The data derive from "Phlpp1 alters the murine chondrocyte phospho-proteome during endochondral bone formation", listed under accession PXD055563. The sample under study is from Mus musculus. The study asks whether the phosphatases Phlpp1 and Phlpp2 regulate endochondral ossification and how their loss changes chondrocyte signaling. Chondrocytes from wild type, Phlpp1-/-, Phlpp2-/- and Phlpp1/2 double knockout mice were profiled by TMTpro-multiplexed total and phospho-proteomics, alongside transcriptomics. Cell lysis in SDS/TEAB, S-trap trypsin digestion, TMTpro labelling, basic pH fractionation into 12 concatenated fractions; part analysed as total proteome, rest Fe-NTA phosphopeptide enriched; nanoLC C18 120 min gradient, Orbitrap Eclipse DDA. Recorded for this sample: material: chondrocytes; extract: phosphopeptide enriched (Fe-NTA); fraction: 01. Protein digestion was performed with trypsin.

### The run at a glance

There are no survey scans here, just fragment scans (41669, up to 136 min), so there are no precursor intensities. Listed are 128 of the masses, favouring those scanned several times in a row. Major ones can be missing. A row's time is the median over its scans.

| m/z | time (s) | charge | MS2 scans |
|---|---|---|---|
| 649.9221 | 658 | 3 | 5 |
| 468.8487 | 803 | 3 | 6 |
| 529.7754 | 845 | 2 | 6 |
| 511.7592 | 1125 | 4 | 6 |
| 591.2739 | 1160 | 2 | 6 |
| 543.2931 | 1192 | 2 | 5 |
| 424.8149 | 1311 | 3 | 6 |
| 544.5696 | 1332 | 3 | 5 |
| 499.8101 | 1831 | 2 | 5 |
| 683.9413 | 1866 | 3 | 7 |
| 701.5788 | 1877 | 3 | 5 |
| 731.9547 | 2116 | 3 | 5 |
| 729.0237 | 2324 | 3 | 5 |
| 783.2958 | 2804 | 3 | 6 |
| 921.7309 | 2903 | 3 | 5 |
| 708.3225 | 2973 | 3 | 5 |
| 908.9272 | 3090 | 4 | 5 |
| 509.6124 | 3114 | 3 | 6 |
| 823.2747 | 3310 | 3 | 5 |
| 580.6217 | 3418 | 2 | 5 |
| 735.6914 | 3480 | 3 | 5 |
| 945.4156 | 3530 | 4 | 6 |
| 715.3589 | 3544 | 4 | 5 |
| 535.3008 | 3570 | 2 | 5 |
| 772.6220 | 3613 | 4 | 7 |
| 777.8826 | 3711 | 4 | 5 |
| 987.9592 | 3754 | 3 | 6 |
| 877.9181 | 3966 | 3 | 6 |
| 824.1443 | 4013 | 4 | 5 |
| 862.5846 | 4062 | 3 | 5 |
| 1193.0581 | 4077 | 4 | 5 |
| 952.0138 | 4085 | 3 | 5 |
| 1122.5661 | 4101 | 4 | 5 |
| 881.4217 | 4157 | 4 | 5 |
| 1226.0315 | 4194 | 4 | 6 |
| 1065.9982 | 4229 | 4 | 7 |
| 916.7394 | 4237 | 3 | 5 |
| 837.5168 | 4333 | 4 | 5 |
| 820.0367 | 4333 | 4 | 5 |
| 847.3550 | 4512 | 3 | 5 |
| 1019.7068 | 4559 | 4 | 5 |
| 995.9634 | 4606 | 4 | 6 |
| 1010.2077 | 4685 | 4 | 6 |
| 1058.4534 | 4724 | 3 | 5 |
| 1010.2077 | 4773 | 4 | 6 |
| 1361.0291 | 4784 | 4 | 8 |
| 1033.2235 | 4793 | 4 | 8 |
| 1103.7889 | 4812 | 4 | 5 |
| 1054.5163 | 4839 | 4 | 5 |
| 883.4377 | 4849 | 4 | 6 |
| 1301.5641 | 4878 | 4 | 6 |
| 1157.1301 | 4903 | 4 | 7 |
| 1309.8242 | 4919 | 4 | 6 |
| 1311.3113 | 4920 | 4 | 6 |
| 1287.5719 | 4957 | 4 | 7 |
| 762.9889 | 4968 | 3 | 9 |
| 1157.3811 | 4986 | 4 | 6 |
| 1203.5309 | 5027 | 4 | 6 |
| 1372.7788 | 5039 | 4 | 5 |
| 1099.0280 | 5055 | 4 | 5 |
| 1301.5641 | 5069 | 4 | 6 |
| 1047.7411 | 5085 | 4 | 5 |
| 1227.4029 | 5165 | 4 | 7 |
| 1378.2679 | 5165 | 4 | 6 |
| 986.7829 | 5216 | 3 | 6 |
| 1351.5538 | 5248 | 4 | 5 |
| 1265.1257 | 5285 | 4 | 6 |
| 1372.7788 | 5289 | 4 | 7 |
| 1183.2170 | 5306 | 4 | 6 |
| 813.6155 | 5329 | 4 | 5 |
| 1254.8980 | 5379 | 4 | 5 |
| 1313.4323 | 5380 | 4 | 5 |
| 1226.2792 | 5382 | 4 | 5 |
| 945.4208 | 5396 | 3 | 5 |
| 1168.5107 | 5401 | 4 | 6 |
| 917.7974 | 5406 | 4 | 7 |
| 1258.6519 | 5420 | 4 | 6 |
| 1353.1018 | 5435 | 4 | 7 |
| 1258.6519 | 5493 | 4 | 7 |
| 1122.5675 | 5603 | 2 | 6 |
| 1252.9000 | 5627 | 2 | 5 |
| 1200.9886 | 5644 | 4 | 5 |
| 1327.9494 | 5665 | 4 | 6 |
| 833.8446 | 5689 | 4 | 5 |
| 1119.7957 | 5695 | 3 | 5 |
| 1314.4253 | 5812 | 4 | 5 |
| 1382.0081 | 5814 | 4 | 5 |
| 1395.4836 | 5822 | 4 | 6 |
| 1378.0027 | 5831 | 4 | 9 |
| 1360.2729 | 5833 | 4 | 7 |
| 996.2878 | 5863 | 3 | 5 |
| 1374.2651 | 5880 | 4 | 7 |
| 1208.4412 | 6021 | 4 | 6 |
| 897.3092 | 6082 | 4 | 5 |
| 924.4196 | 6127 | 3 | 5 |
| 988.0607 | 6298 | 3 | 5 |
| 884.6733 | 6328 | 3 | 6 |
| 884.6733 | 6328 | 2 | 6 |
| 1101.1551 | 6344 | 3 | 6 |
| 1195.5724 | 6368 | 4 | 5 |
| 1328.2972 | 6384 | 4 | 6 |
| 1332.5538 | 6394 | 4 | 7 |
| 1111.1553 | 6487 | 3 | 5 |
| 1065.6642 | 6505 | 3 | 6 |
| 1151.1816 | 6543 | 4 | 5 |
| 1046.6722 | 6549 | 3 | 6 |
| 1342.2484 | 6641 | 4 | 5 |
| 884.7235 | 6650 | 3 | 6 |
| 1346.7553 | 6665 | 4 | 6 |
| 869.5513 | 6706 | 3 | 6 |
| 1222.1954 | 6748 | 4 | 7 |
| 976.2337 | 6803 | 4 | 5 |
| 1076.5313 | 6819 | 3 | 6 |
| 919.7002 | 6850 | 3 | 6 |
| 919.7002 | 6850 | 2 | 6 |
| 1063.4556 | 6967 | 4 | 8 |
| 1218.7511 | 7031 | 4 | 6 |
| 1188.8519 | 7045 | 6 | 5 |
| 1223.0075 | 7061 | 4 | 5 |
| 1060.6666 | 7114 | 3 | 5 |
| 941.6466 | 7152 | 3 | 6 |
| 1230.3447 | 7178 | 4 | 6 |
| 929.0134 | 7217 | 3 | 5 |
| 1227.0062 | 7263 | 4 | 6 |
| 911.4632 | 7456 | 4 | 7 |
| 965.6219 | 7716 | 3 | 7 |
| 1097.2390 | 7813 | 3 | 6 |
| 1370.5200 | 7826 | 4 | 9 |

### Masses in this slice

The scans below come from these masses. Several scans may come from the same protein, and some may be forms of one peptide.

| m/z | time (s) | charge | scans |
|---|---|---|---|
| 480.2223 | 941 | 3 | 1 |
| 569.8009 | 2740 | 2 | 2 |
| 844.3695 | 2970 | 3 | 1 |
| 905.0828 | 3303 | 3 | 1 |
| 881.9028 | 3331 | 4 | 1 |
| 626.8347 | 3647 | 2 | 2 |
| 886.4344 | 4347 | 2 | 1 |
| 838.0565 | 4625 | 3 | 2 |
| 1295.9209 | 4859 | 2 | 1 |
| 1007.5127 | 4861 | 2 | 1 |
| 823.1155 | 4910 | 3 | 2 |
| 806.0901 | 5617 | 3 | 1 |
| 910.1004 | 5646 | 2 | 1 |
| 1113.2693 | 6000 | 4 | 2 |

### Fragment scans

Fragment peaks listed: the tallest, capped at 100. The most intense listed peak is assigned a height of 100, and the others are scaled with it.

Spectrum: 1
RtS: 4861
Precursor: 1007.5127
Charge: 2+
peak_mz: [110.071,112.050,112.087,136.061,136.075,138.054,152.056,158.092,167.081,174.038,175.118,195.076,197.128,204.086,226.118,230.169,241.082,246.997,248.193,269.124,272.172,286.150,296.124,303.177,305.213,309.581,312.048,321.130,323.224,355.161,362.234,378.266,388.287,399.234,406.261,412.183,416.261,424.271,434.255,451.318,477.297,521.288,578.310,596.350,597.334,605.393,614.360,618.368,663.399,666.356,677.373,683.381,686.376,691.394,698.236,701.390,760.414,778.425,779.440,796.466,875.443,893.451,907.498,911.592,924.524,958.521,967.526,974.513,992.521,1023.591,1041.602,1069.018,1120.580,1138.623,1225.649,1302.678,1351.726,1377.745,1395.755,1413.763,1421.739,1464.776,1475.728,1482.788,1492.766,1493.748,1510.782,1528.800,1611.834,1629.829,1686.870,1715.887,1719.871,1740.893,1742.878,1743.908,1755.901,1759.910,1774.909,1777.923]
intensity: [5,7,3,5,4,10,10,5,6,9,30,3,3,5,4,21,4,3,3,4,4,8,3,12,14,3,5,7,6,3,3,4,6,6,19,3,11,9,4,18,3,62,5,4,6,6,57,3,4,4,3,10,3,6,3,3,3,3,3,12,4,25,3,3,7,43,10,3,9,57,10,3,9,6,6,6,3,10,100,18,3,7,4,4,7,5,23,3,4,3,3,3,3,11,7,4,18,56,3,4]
Annotated peaks:
175.118,y1 +R
303.177,y2 +Q
416.261,y3 +L
614.360,y5 +PT
701.390,y6 +S
1041.602,y9 +VQI
406.261,b1 +[TMTpro]-T
521.288,b2 +N[Deamidated]
578.310,b3 +G
691.394,b4 +I
158.092,y1-NH3
286.150,y2-NH3
399.234,y3-NH3
596.350,y5-H2O
597.334,y5-NH3
683.381,y6-H2O
796.466,y7-H2O
924.524,y8-H2O
1023.591,y9-H2O
1138.623,y10-H2O
1225.649,y11-H3PO4
1395.755,y13-H3PO4
1475.728,y13-H2O
1510.782,y14-H3PO4
760.414,b5-H3PO4
875.443,b6-H3PO4
974.513,b7-H3PO4
1302.678,b10-H3PO4
378.266,a1
663.399,a4
958.521,precursor-H3PO4++
112.087,immonium R-NH3
305.213,intact tag
Assignment: [TMTpro]-TN[Deamidated]GIS[Phospho]DVQISPTLQR
Posterior probability: 90%
Protein: Tyrosine-protein kinase JAK2 (Jak2, Q62120)

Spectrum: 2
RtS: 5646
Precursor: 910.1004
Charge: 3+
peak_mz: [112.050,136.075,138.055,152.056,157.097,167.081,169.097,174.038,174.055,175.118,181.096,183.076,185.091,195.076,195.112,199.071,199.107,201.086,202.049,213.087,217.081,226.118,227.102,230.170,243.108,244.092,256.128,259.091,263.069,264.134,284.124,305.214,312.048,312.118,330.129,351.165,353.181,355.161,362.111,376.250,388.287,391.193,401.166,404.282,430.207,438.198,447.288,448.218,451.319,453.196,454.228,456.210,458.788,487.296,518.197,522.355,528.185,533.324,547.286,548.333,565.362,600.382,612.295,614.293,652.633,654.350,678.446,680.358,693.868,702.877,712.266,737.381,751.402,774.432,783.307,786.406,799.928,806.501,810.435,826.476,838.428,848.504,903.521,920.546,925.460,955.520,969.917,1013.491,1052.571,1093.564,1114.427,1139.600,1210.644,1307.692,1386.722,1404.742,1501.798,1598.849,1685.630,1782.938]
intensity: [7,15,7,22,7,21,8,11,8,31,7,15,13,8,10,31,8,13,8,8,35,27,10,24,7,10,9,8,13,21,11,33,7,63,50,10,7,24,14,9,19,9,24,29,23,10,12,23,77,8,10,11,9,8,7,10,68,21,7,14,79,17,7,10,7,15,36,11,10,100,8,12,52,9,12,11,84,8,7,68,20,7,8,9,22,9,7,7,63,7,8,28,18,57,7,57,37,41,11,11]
Annotated peaks:
175.118,y1 +R
487.296,y4 +AQL
600.382,y5 +L
826.476,y7 +PE
955.520,y8 +E
1052.571,y9 +P
1139.600,y10 +S
1210.644,y11 +A
1307.692,y12 +P
654.350,y12++
1404.742,y13 +P
702.877,y13++
1501.798,y14 +P
751.402,y14++
1598.849,y15 +P
799.928,y15++
1782.938,y17 +PS
201.086,b2 +[Acetyl]-AS
330.129,b3 +E
401.166,b4 +A
1386.722,y13-H2O
693.868,y13-H2O++
183.076,b2-H2O
312.118,b3-H2O
157.097,internal PS-CO
167.081,internal PS-H2O
169.097,internal AP
185.091,internal PS
195.112,internal PP
199.071,internal SE-H2O
199.107,internal PE-CO
217.081,internal SE
227.102,internal PE
256.128,internal PAS
353.181,internal PPAS
362.111,internal PS[Phospho]P
453.196,internal PEPE
547.286,internal PPPPAS
Assignment: [Acetyl]-ASEAPS[Phospho]PPSPSPPPPASPEPELAQLR
Posterior probability: 55%
Runners-up: [Acetyl]-ASEAPSPPS[Phospho]PSPPPPASPEPELAQLR (prob. 35%)
The fragments leave the site open.
Protein: Angiogenic factor with G patch and FHA domains 1 (Aggf1, Q7TN31)

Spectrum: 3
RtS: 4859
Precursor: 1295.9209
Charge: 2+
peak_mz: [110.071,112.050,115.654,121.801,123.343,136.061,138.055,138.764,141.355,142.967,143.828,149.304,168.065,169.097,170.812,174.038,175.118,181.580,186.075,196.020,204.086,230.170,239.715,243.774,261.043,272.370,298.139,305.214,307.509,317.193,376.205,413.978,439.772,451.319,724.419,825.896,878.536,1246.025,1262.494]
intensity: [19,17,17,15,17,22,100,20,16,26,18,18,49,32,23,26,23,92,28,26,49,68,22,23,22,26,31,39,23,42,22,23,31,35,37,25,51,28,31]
Annotated peaks: no ion series assigned
Assignment: unknown

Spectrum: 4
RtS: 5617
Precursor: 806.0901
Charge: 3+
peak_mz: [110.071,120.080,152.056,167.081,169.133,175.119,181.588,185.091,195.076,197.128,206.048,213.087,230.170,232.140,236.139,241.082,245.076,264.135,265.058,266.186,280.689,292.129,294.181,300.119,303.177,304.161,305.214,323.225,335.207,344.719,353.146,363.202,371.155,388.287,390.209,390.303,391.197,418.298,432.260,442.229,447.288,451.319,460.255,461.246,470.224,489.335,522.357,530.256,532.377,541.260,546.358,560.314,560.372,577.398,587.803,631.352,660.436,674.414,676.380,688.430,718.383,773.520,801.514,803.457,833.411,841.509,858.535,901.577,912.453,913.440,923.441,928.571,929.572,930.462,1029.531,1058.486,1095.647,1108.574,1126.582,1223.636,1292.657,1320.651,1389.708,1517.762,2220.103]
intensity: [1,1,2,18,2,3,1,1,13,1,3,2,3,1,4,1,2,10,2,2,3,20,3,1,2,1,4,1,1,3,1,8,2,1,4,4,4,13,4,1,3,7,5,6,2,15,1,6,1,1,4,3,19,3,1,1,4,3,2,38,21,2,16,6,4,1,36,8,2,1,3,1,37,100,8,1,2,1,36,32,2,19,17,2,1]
Annotated peaks:
175.119,y1 +R
232.140,y2 +G
303.177,y3 +A
390.209,y4 +S
461.246,y5 +A
560.314,y6 +V
631.352,y7 +A
718.383,y8 +S
833.411,y9 +D
930.462,y10 +P
1029.531,y11 +V
1126.582,y12 +P
1223.636,y13 +P
418.298,b1 +[TMTpro]-L
489.335,b2 +A
560.372,b3 +A
688.430,b4 +Q
801.514,b5 +L
858.535,b6 +G
929.572,b7 +A
912.453,y10-H2O
913.440,y10-NH3
1108.574,y12-H2O
1292.657,y14-H3PO4
1389.708,y15-H3PO4
1517.762,y17-H3PO4
841.509,b6-NH3
1095.647,b9-H3PO4
390.303,a1
532.377,a3
660.436,a4
773.520,a5
901.577,a7
169.133,internal PV-CO
185.091,internal PD-CO
197.128,internal PV
213.087,internal PD
265.058,internal PS[Phospho]
294.181,internal PPV
300.119,internal PDS
371.155,internal PDSA
470.224,internal PDSAV
541.260,internal PDSAVA
305.214,intact tag
Assignment: [TMTpro]-LAAQLGAPS[Phospho]PPVPDSAVASAGR
Posterior probability: 99%
Protein: tRNA endonuclease ANKZF1 (Ankzf1, Q80UU1)

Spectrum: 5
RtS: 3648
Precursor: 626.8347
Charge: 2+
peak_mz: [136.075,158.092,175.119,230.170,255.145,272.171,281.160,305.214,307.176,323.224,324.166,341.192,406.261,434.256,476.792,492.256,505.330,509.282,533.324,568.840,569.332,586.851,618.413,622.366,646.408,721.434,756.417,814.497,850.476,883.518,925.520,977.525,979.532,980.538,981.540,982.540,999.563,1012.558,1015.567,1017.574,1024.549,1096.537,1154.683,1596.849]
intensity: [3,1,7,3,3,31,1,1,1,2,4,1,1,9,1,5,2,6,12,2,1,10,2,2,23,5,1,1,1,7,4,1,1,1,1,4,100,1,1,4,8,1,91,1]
Annotated peaks:
175.119,y1 +R
272.171,y2 +P
434.256,b1 +[TMTpro]-E
533.324,b2 +V
646.408,b3 +L
814.497,b5 +PA
158.092,y1-NH3
255.145,y2-NH3
341.192,y3-H3PO4
509.282,y5-H3PO4
622.366,y6-H3PO4
721.434,y7-H3PO4
883.518,b6-H3PO4
406.261,a1
505.330,a2
618.413,a3
305.214,intact tag
Assignment: [TMTpro]-EVLPAS[Phospho]PR
Posterior probability: 99%
Protein: Ankyrin repeat domain-containing protein 11 (Ankrd11, E9Q4F7)

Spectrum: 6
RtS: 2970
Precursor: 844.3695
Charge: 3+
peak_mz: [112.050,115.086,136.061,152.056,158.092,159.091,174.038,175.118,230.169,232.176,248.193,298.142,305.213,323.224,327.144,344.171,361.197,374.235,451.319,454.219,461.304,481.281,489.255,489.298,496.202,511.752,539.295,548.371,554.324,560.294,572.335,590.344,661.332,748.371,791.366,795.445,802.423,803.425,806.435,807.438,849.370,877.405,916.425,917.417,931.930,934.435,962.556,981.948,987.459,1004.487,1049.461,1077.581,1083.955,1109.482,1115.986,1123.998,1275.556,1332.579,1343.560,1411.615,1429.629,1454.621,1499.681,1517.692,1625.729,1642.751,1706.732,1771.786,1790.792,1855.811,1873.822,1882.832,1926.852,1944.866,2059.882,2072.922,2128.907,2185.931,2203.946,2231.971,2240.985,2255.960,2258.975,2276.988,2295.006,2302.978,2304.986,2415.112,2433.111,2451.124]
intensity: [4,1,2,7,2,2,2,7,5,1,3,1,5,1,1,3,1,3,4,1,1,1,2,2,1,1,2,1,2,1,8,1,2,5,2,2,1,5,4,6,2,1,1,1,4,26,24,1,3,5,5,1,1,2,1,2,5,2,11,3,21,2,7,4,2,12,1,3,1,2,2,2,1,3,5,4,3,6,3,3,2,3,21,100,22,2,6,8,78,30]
Annotated peaks:
175.118,y1 +R
361.197,y2 +W
489.255,y3 +Q
560.294,y4 +A
748.371,y6 +ST
877.405,y7 +E
934.435,y8 +G
1049.461,y9 +D
1275.556,y11 +PE
1332.579,y12 +G
1429.629,y13 +P
1642.751,y15 +GR
1771.786,y16 +E
2059.882,y18 +C[Carbamidomethyl]Q
158.092,y1-NH3
344.171,y2-NH3
916.425,y8-H2O
1411.615,y13-H2O
1625.729,y15-NH3
1882.832,y17-NH3
791.366,b4-H3PO4
1004.487,b6-H3PO4
1499.681,b11-H3PO4
1873.822,b15-H3PO4
1944.866,b16-H3PO4
2072.922,b17-H3PO4
496.202,internal PGPED
159.091,immonium W
305.213,intact tag
Assignment: [TMTpro]-S[Phospho]C[Carbamidomethyl]QEGRPGPEDGESTAQWR
Posterior probability: 99%
Protein: Presenilin-2 (Psen2, Q61144)

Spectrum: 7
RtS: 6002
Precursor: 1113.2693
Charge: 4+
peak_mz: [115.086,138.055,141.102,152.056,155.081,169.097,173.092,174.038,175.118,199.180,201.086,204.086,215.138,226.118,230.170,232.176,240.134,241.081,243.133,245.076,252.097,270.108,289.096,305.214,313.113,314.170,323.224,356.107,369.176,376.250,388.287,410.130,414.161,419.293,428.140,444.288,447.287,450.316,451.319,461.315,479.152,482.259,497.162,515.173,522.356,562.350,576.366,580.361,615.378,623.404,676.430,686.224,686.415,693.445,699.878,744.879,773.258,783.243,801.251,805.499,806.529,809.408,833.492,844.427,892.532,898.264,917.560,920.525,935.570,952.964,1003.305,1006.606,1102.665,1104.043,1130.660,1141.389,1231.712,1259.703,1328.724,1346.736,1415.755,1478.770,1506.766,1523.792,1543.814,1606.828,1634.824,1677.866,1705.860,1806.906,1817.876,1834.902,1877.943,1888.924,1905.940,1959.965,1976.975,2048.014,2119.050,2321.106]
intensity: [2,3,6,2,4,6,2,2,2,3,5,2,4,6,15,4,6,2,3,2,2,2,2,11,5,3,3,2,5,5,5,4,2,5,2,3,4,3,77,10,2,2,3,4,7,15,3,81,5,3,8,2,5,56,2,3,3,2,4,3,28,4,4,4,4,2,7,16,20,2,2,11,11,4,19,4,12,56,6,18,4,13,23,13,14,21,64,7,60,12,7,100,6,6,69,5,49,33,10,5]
Annotated peaks:
451.319,y1 +K[TMTpro]
580.361,y2 +E
693.445,y3 +L
806.529,y4 +L
935.570,y5 +E
1006.606,y6 +A
1231.712,y9 +GPA
461.315,b1 +[TMTpro]-R
833.492,b4 +PQF
920.525,b5 +S
1130.660,b7 +PI
1259.703,b8 +E
1346.736,b9 +S
1506.766,b10 +C[Carbamidomethyl]
1634.824,b11 +Q
1705.860,b12 +A
1834.902,b13 +E
1905.940,b14 +A
1976.975,b15 +A
2048.014,b16 +A
2119.050,b17 +A
562.350,y2-H2O
917.560,y5-H2O
1328.724,b9-H2O
744.879,b10-H2O++
809.408,b11-NH3++
844.427,b12-H2O++
1817.876,b13-NH3
1888.924,b14-NH3
1959.965,b15-NH3
805.499,a4
892.532,a5
1102.665,a7
1478.770,a10
1606.828,a11
1677.866,a12
1806.906,a13
1877.943,a14
141.102,internal PA-CO
155.081,internal GP
169.097,internal PA
173.092,internal AE-CO
201.086,internal AE
215.138,internal IE-CO
226.118,internal PQ
240.134,internal PAA
243.133,internal IE
245.076,internal DE
270.108,internal DGP
289.096,internal C[Carbamidomethyl]Q
314.170,internal AEL
369.176,internal PAAE
482.259,internal PAAEL
305.214,intact tag
Assignment: [TMTpro]-RPQFSPIESC[Carbamidomethyl]QAEAAAAS[Phospho]N[Deamidated]GTGDEEDDGPAAELLEK[TMTpro]
Posterior probability: 85%
Runners-up: anything else (prob. 15%)
Protein: HEAT repeat-containing protein 3 (Heatr3, Q8BQM4)

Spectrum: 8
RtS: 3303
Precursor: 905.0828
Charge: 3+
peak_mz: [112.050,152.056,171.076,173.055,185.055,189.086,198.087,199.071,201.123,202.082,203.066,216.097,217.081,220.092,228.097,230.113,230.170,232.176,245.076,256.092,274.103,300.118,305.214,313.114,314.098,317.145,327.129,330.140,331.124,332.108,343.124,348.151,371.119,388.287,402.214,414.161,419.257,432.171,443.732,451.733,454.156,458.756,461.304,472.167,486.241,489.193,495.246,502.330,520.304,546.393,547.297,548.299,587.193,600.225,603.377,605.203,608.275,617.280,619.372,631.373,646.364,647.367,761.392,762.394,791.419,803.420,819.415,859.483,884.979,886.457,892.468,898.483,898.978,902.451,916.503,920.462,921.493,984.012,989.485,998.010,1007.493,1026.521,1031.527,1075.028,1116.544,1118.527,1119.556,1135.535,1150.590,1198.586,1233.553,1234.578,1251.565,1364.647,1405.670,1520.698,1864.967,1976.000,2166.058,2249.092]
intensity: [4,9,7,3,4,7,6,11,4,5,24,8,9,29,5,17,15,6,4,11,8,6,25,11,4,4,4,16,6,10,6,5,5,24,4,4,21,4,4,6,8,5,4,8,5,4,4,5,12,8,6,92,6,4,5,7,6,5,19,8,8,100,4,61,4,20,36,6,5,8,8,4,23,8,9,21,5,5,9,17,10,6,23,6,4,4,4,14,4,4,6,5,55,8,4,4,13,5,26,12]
Annotated peaks:
220.092,y2 +SN
348.151,y3 +Q
419.257,b1 +[TMTpro]-N
548.299,b2 +E
647.367,b3 +V
762.394,b4 +N[Deamidated]
819.415,b5 +G
920.462,b6 +T
1007.493,b7 +S
1251.565,b9 +ED
1364.647,b10 +I
898.978,b11++ +K[TMTpro]
202.082,y2-H2O
203.066,y2-NH3
330.140,y3-H2O
331.124,y3-NH3
432.171,y4-NH3
902.451,b6-H2O
989.485,b7-H2O
1118.527,b8-H2O
1233.553,b9-H2O
998.010,b13-H3PO4++
1026.521,b14-H3PO4++
1198.586,b17-H3PO4++
520.304,a2
619.372,a3
791.419,a5
892.468,a6
171.076,internal TS-H2O
173.055,internal N[Deamidated]G
189.086,internal TS
198.087,internal QS-H2O
199.071,internal SE-H2O
216.097,internal QS
217.081,internal SE
230.113,internal TQ
245.076,internal ED
256.092,internal N[Deamidated]GT-H2O
274.103,internal N[Deamidated]GT
314.098,internal SED-H2O
317.145,internal TQS
332.108,internal SED
546.393,internal IK[TMTpro]
305.214,intact tag
Assignment: [TMTpro]-NEVN[Deamidated]GTSEDIK[TMTpro]S[Phospho]EGDTQSN
Posterior probability: 90%
Protein: Luc7-like protein 3 (Luc7l3, Q5SUF2)

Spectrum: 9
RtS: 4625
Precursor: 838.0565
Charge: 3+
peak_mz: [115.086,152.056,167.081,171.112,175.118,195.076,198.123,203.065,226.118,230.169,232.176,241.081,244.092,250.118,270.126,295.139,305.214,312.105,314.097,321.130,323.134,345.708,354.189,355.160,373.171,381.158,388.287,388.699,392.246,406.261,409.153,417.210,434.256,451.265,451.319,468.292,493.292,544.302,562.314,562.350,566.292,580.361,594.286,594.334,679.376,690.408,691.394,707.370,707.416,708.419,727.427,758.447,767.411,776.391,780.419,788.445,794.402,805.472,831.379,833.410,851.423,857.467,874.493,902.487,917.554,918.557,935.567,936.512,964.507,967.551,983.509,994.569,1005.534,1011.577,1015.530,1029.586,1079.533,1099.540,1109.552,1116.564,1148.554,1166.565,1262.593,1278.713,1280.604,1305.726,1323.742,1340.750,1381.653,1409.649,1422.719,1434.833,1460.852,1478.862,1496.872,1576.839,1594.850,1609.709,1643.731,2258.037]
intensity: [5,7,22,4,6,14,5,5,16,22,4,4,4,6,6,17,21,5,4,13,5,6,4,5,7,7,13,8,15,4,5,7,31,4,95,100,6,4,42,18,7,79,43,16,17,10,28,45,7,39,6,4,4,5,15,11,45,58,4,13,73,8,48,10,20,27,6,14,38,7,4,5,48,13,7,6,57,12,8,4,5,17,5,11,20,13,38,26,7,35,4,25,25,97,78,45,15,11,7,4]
Annotated peaks:
451.319,y1 +K[TMTpro]
580.361,y2 +E
708.419,y3 +Q
805.472,y4 +P
831.379,y11++
434.256,b1 +[TMTpro]-E
594.286,b2 +C[Carbamidomethyl]
707.370,b3 +L
794.402,b4 +S
851.423,b5 +G
964.507,b6 +L
1079.533,b7 +D
1166.565,b8 +S
1280.604,b9 +N
1409.649,b10 +E
562.350,y2-H2O
690.408,y3-H2O
691.394,y3-NH3
345.708,y3-H2O++
788.445,y4-NH3
874.493,y5-H3PO4
1005.534,y6-H3PO4
1643.731,y11-H2O
776.391,b4-H2O
833.410,b5-H2O
1148.554,b8-H2O
1262.593,b9-H2O
1609.709,b12-H3PO4
406.261,a1
566.292,a2
679.376,a3
936.512,a6
1381.653,a10
171.112,internal GL
198.123,internal PQ-CO
203.065,internal DS
226.118,internal PQ
244.092,internal NE
355.160,internal PQE
373.171,internal SGLD
305.214,intact tag
Assignment: [TMTpro]-EC[Carbamidomethyl]LSGLDSNEMS[Phospho]PQEK[TMTpro]
Posterior probability: 99%
Protein: HEAT repeat-containing protein 3 (Heatr3, Q8BQM4)

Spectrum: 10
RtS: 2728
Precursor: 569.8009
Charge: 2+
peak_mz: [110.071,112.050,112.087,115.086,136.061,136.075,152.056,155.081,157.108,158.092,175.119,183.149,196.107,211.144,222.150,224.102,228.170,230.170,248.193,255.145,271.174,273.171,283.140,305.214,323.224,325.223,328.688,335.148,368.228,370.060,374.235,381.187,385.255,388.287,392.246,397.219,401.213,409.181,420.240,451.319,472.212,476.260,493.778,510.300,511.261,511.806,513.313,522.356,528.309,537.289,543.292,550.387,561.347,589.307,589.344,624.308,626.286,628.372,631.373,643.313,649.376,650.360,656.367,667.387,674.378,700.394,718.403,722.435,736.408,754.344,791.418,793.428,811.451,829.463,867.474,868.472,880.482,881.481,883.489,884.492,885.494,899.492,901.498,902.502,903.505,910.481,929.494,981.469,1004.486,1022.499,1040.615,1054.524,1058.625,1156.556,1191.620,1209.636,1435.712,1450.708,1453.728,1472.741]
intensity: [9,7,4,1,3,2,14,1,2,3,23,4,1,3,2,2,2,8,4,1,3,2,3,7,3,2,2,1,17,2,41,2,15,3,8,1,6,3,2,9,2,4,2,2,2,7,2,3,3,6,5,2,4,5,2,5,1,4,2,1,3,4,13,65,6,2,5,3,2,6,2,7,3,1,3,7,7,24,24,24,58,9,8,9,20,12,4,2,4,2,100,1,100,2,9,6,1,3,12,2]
Annotated peaks:
175.119,y1 +R
385.255,y3 +PL
513.313,y4 +Q
667.387,y6 +PG
472.212,b1 +[TMTpro]-S[Phospho]
626.286,b3 +PG
754.344,b4 +Q
157.108,y1-H2O
158.092,y1-NH3
271.174,y2-NH3
368.228,y3-NH3
650.360,y6-NH3
528.309,b3-H3PO4
656.367,b4-H3PO4
112.087,immonium R-NH3
305.214,intact tag
Assignment: [TMTpro]-S[Phospho]PGQPLR
Posterior probability: 95%
Protein: Gem-associated protein 8 (Gemin8, Q8BHE1)

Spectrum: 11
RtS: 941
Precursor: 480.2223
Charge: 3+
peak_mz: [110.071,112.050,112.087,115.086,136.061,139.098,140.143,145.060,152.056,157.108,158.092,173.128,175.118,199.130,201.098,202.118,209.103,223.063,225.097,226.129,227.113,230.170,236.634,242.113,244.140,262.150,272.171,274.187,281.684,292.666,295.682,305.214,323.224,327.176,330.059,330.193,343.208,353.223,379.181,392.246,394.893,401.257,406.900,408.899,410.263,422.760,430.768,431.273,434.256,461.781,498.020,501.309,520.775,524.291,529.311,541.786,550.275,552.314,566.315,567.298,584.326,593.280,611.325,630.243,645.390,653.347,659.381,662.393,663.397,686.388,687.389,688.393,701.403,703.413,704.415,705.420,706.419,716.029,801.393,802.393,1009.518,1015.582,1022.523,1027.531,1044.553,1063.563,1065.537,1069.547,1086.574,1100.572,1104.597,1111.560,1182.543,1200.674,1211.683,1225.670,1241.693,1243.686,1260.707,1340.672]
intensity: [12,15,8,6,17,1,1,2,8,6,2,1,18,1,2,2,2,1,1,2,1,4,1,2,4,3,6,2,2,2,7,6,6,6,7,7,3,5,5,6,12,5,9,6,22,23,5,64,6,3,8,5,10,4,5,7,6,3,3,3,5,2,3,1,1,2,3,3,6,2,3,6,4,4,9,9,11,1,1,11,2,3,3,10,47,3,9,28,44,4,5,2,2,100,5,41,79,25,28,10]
Annotated peaks:
175.118,y1 +R
262.150,y2 +S
434.256,b1 +[TMTpro]-E
295.682,b2++ +R
379.181,b3++ +S[Phospho]
157.108,y1-H2O
158.092,y1-NH3
244.140,y2-H2O
584.326,y5-H3PO4
292.666,y5-H3PO4++
659.381,b3-H3PO4
330.193,b3-H3PO4++
112.087,immonium R-NH3
305.214,intact tag
Assignment: [TMTpro]-ERS[Phospho]PS[Phospho]RSR
Posterior probability: 45%
Runners-up: [TMTpro]-ERS[Phospho]PSRS[Phospho]R (prob. 45%)
The fragments leave the site open.
Protein: Cleavage and polyadenylation specificity factor subunit 7 (Cpsf7, Q8BTV2)

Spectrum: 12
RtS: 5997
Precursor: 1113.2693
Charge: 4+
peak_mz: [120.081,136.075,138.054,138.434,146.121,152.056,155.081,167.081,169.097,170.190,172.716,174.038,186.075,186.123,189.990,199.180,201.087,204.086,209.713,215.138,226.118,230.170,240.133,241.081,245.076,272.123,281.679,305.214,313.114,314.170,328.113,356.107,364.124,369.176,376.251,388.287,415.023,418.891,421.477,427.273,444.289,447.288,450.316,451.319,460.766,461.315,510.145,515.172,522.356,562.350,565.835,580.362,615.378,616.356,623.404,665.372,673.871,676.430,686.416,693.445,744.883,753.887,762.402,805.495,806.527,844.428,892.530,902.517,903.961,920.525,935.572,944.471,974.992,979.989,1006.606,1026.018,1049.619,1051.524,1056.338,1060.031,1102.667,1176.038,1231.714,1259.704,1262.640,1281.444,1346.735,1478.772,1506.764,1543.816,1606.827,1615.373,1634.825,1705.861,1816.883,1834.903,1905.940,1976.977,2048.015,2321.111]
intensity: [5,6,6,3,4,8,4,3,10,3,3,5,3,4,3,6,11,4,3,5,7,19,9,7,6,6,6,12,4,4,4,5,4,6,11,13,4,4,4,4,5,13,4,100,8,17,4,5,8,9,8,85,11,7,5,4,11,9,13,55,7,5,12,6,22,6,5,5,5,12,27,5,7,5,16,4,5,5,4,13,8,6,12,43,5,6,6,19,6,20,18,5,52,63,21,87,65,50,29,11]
Same precursor as scan 7 and at about the same time. The peaks in common include that scan's b16, y1, y2, y3, y4, y5, y6 and y9.
Annotated peaks:
451.319,y1 +K[TMTpro]
580.362,y2 +E
693.445,y3 +L
806.527,y4 +L
935.572,y5 +E
1006.606,y6 +A
1231.714,y9 +GPA
461.315,b1 +[TMTpro]-R
920.525,b5
460.766,b5++
565.835,b7++ +PI
1259.704,b8 +E
1346.735,b9 +S
673.871,b9++
1506.764,b10 +C[Carbamidomethyl]
753.887,b10++
1634.825,b11 +Q
1705.861,b12 +A
1834.903,b13 +E
1905.940,b14 +A
1976.977,b15 +A
2048.015,b16 +A
1060.031,b17++ +A
562.350,y2-H2O
281.679,y2-H2O++
902.517,b5-H2O
744.883,b10-H2O++
844.428,b12-H2O++
1816.883,b13-H2O
944.471,b14-H2O++
979.989,b15-H2O++
1051.524,b17-NH3++
892.530,a5
1478.772,a10
1606.827,a11
155.081,internal GP
169.097,internal PA
201.087,internal AE
226.118,internal PQ
240.133,internal PAA
245.076,internal DE
272.123,internal AEA
314.170,internal AEL
369.176,internal PAAE
120.081,immonium F
305.214,intact tag
Assignment: [TMTpro]-RPQFSPIESC[Carbamidomethyl]QAEAAAAS[Phospho]N[Deamidated]GTGDEEDDGPAAELLEK[TMTpro]
Posterior probability: 85%
Runners-up: anything else (prob. 15%)
Protein: HEAT repeat-containing protein 3 (Heatr3, Q8BQM4)

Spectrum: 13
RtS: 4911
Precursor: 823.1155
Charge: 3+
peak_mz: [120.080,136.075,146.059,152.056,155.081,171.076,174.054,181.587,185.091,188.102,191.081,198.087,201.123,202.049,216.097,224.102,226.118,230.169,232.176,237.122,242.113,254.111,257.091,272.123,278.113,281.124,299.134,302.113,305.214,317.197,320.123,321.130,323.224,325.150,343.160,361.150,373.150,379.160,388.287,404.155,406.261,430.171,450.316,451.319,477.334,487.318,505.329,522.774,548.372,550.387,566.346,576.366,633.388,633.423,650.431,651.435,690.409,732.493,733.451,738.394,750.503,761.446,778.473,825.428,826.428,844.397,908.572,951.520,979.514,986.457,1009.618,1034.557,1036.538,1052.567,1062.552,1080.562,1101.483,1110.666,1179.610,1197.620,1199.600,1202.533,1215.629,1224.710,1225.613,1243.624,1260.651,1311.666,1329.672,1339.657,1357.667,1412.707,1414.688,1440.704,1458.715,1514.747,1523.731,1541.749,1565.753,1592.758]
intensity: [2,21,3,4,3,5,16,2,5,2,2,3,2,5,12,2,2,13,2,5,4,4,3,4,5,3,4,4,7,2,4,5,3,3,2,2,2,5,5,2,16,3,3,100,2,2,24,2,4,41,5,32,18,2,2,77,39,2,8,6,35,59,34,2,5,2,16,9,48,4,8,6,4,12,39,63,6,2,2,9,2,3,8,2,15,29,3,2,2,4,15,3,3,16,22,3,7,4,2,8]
Annotated peaks:
451.319,y1 +K[TMTpro]
550.387,y2 +V
651.435,y3 +T
750.503,y4 +V
908.572,y6 +SA
1009.618,y7 +T
1110.666,y8 +T
1224.710,y9 +N
406.261,b1 +[TMTpro]-T
505.329,b2 +V
576.366,b3 +A
633.388,b4 +G
690.409,b5 +G
761.446,b6 +A
979.514,b7 +W[Dioxidation]
1080.562,b8 +T
1243.624,b9 +Y
1357.667,b10 +N
1458.715,b11 +T
633.423,y3-H2O
732.493,y4-H2O
487.318,b2-H2O
1062.552,b8-H2O
1225.613,b9-H2O
1339.657,b10-H2O
1440.704,b11-H2O
1541.749,b12-H2O
477.334,a2
548.372,a3
733.451,a6
951.520,a7
1052.567,a8
1215.629,a9
1329.672,a10
188.102,internal NT-CO
198.087,internal NT-H2O
201.123,internal VT
216.097,internal NT
278.113,internal YN
302.113,internal W[Dioxidation]T-H2O
320.123,internal W[Dioxidation]T
361.150,internal TYN-H2O
379.160,internal TYN
404.155,internal GGAW[Dioxidation]
136.075,immonium Y
305.214,intact tag
Assignment: [TMTpro]-TVAGGAW[Dioxidation]TYNTTSAVTVK[TMTpro]
Posterior probability: 90%
Protein: Large ribosomal subunit protein eL43 (Rpl37a, P61514)

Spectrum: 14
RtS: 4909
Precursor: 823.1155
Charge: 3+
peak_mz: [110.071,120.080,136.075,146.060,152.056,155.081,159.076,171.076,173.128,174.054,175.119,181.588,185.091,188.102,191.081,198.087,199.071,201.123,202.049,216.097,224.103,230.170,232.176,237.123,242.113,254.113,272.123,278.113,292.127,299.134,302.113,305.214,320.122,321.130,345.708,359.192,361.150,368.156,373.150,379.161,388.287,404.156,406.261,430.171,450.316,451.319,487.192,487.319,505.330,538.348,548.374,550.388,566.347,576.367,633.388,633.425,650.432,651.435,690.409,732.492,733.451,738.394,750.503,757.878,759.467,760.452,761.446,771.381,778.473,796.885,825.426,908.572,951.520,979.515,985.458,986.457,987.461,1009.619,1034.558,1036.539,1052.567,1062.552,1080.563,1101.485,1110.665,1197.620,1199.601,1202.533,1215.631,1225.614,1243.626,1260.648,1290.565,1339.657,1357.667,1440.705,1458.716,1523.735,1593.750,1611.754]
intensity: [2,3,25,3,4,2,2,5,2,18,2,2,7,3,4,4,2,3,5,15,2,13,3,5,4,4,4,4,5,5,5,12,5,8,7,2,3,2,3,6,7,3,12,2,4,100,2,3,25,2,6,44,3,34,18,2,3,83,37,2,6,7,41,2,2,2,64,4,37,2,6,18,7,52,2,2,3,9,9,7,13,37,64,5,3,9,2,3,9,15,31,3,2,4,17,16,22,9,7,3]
Same precursor as scan 13 and at about the same time. Recurring here: scan 13's b11, y1, y2, y3, y4, y6, y7 and y8.
Annotated peaks:
451.319,y1 +K[TMTpro]
550.388,y2 +V
651.435,y3 +T
750.503,y4 +V
908.572,y6 +SA
1009.619,y7 +T
1110.665,y8 +T
406.261,b1 +[TMTpro]-T
505.330,b2 +V
576.367,b3 +A
633.388,b4 +G
690.409,b5 +G
761.446,b6 +A
979.515,b7 +W[Dioxidation]
1080.563,b8 +T
1243.626,b9 +Y
1357.667,b10 +N
1458.716,b11 +T
633.425,y3-H2O
732.492,y4-H2O
487.319,b2-H2O
1062.552,b8-H2O
1225.614,b9-H2O
1339.657,b10-H2O
1440.705,b11-H2O
548.374,a3
733.451,a6
951.520,a7
1052.567,a8
1215.631,a9
159.076,internal SA
173.128,internal VT-CO
188.102,internal NT-CO
198.087,internal NT-H2O
201.123,internal VT
216.097,internal NT
278.113,internal YN
292.127,internal W[Dioxidation]T-CO
302.113,internal W[Dioxidation]T-H2O
320.122,internal W[Dioxidation]T
359.192,internal TSAV
361.150,internal TYN-H2O
379.161,internal TYN
404.156,internal GGAW[Dioxidation]
136.075,immonium Y
305.214,intact tag
Assignment: [TMTpro]-TVAGGAW[Dioxidation]TYNTTSAVTVK[TMTpro]
Posterior probability: 90%
Protein: Large ribosomal subunit protein eL43 (Rpl37a, P61514)

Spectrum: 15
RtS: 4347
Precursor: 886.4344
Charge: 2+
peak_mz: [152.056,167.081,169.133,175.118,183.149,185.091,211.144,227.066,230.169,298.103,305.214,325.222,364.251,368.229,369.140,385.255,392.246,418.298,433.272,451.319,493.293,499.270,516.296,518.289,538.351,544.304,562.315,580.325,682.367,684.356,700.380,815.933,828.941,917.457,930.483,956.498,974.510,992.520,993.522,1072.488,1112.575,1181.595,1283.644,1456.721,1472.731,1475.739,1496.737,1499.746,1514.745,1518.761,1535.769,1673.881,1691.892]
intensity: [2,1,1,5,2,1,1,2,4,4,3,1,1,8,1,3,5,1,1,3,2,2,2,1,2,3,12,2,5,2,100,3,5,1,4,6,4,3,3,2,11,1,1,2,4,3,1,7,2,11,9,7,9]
Annotated peaks:
175.118,y1 +R
385.255,y3 +PI
516.296,y4 +M
700.380,y6 +PS
1112.575,y10
392.246,b1 +[TMTpro]-S
493.293,b2 +T
1072.488,b7
368.229,y3-NH3
499.270,y4-NH3
682.367,y6-H2O
1181.595,y11-H3PO4
562.315,b3-H3PO4
974.510,b7-H3PO4
364.251,a1
167.081,internal PS-H2O
183.149,internal PI-CO
185.091,internal PS
211.144,internal PI
305.214,intact tag
Assignment: [TMTpro]-STS[Phospho]PVTDPSMPIR
Posterior probability: 95%
Protein: ETS-related transcription factor Elf-4 (Elf4, Q9Z2U4)

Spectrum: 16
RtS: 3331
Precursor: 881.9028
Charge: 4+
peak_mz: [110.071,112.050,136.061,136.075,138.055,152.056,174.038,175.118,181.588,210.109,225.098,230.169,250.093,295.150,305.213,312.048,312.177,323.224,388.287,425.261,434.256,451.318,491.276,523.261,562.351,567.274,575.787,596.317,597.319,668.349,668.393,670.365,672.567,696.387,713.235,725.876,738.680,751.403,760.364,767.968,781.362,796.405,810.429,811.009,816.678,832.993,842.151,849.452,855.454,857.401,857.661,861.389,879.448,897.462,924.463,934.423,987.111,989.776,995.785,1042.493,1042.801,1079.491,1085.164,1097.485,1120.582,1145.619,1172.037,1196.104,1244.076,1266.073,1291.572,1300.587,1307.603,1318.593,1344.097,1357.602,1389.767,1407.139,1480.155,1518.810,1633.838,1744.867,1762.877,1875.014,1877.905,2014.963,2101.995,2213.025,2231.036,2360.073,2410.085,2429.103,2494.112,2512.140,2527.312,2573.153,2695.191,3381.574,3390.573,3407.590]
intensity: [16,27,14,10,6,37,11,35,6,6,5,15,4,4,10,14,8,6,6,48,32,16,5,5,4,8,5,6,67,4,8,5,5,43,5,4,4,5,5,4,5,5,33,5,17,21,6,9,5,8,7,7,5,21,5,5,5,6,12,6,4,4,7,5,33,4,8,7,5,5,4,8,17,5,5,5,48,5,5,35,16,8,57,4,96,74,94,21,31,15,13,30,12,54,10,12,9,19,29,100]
Annotated peaks:
175.118,y1 +R
312.177,y2 +H
425.261,y3 +L
668.349,y5 +QD
796.405,y6 +Q
924.463,y7 +Q
1120.582,y9 +PV
1389.767,y11 +IR
1518.810,y12 +E
1633.838,y13 +D
1762.877,y14 +E
1877.905,y15 +D
2014.963,y16 +H
2101.995,y17 +S
2231.036,y18 +E
2360.073,y19 +E
434.256,b1 +[TMTpro]-E
597.319,b2 +Y
696.387,b3 +V
810.429,b4 +N
897.462,b5 +S
295.150,y2-NH3
523.261,y4-NH3
751.403,y12-NH3++
1744.867,y14-H2O
1042.493,y17-H2O++
2213.025,y18-H2O
1172.037,y19-NH3++
2429.103,y20-H3PO4
879.448,b5-H2O
668.393,a3
857.401,precursor-H3PO4++++
225.098,internal SH
110.071,immonium H
136.075,immonium Y
305.213,intact tag
Assignment: [TMTpro]-EYVNSTS[Phospho]EESHDEDEIRPVQQQDLHR
Posterior probability: 80%
Runners-up: [TMTpro]-EYVNST[Phospho]SEESHDEDEIRPVQQQDLHR (prob. 15%)
The fragments leave the site open.
Protein: Outer mitochondrial transmembrane helix translocase (Atad1, Q9D5T0)

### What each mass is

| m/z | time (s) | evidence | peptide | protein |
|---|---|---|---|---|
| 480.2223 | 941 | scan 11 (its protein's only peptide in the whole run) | [TMTpro]-ERS[Phospho]PS[Phospho]RSR (site uncertain) | Cpsf7 (rests on one peptide) |
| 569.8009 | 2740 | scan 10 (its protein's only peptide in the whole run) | [TMTpro]-S[Phospho]PGQPLR | Gemin8 (rests on one peptide) |
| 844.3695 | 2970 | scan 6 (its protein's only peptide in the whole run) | [TMTpro]-S[Phospho]C[Carbamidomethyl]QEGRPGPEDGESTAQWR | Psen2 (rests on one peptide) |
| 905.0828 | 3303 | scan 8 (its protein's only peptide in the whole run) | [TMTpro]-NEVN[Deamidated]GTSEDIK[TMTpro]S[Phospho]EGDTQSN | Luc7l3 (rests on one peptide) |
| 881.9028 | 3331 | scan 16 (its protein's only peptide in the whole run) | [TMTpro]-EYVNSTS[Phospho]EESHDEDEIRPVQQQDLHR (site uncertain) | Atad1 (rests on one peptide) |
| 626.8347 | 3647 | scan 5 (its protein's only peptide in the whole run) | [TMTpro]-EVLPAS[Phospho]PR | Ankrd11 (rests on one peptide) |
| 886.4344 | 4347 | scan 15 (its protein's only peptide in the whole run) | [TMTpro]-STS[Phospho]PVTDPSMPIR | Elf4 (rests on one peptide) |
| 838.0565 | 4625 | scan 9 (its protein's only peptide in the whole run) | [TMTpro]-EC[Carbamidomethyl]LSGLDSNEMS[Phospho]PQEK[TMTpro] | Heatr3 (rests on one peptide) |
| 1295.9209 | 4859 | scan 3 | no label | - |
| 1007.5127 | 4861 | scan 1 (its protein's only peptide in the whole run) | [TMTpro]-TN[Deamidated]GIS[Phospho]DVQISPTLQR | Jak2 (rests on one peptide) |
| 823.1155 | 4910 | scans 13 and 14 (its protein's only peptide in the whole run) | [TMTpro]-TVAGGAW[Dioxidation]TYNTTSAVTVK[TMTpro] | Rpl37a (rests on one peptide) |
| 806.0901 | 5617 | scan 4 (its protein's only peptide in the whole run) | [TMTpro]-LAAQLGAPS[Phospho]PPVPDSAVASAGR | Ankzf1 (rests on one peptide) |
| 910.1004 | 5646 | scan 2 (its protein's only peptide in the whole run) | [Acetyl]-ASEAPS[Phospho]PPSPSPPPPASPEPELAQLR (site uncertain) | Aggf1 (rests on one peptide) |
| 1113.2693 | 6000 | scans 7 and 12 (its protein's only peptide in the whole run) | [TMTpro]-RPQFSPIESC[Carbamidomethyl]QAEAAAAS[Phospho]N[Deamidated]GTGDEEDDGPAAELLEK[TMTpro] | Heatr3 (rests on one peptide) |

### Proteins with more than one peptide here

- Scans 7, 9 and 12: 2 peptides of HEAT repeat-containing protein 3 (Heatr3, Q8BQM4). These scans cover residues 11-46 and 133-148 of its 679 residues.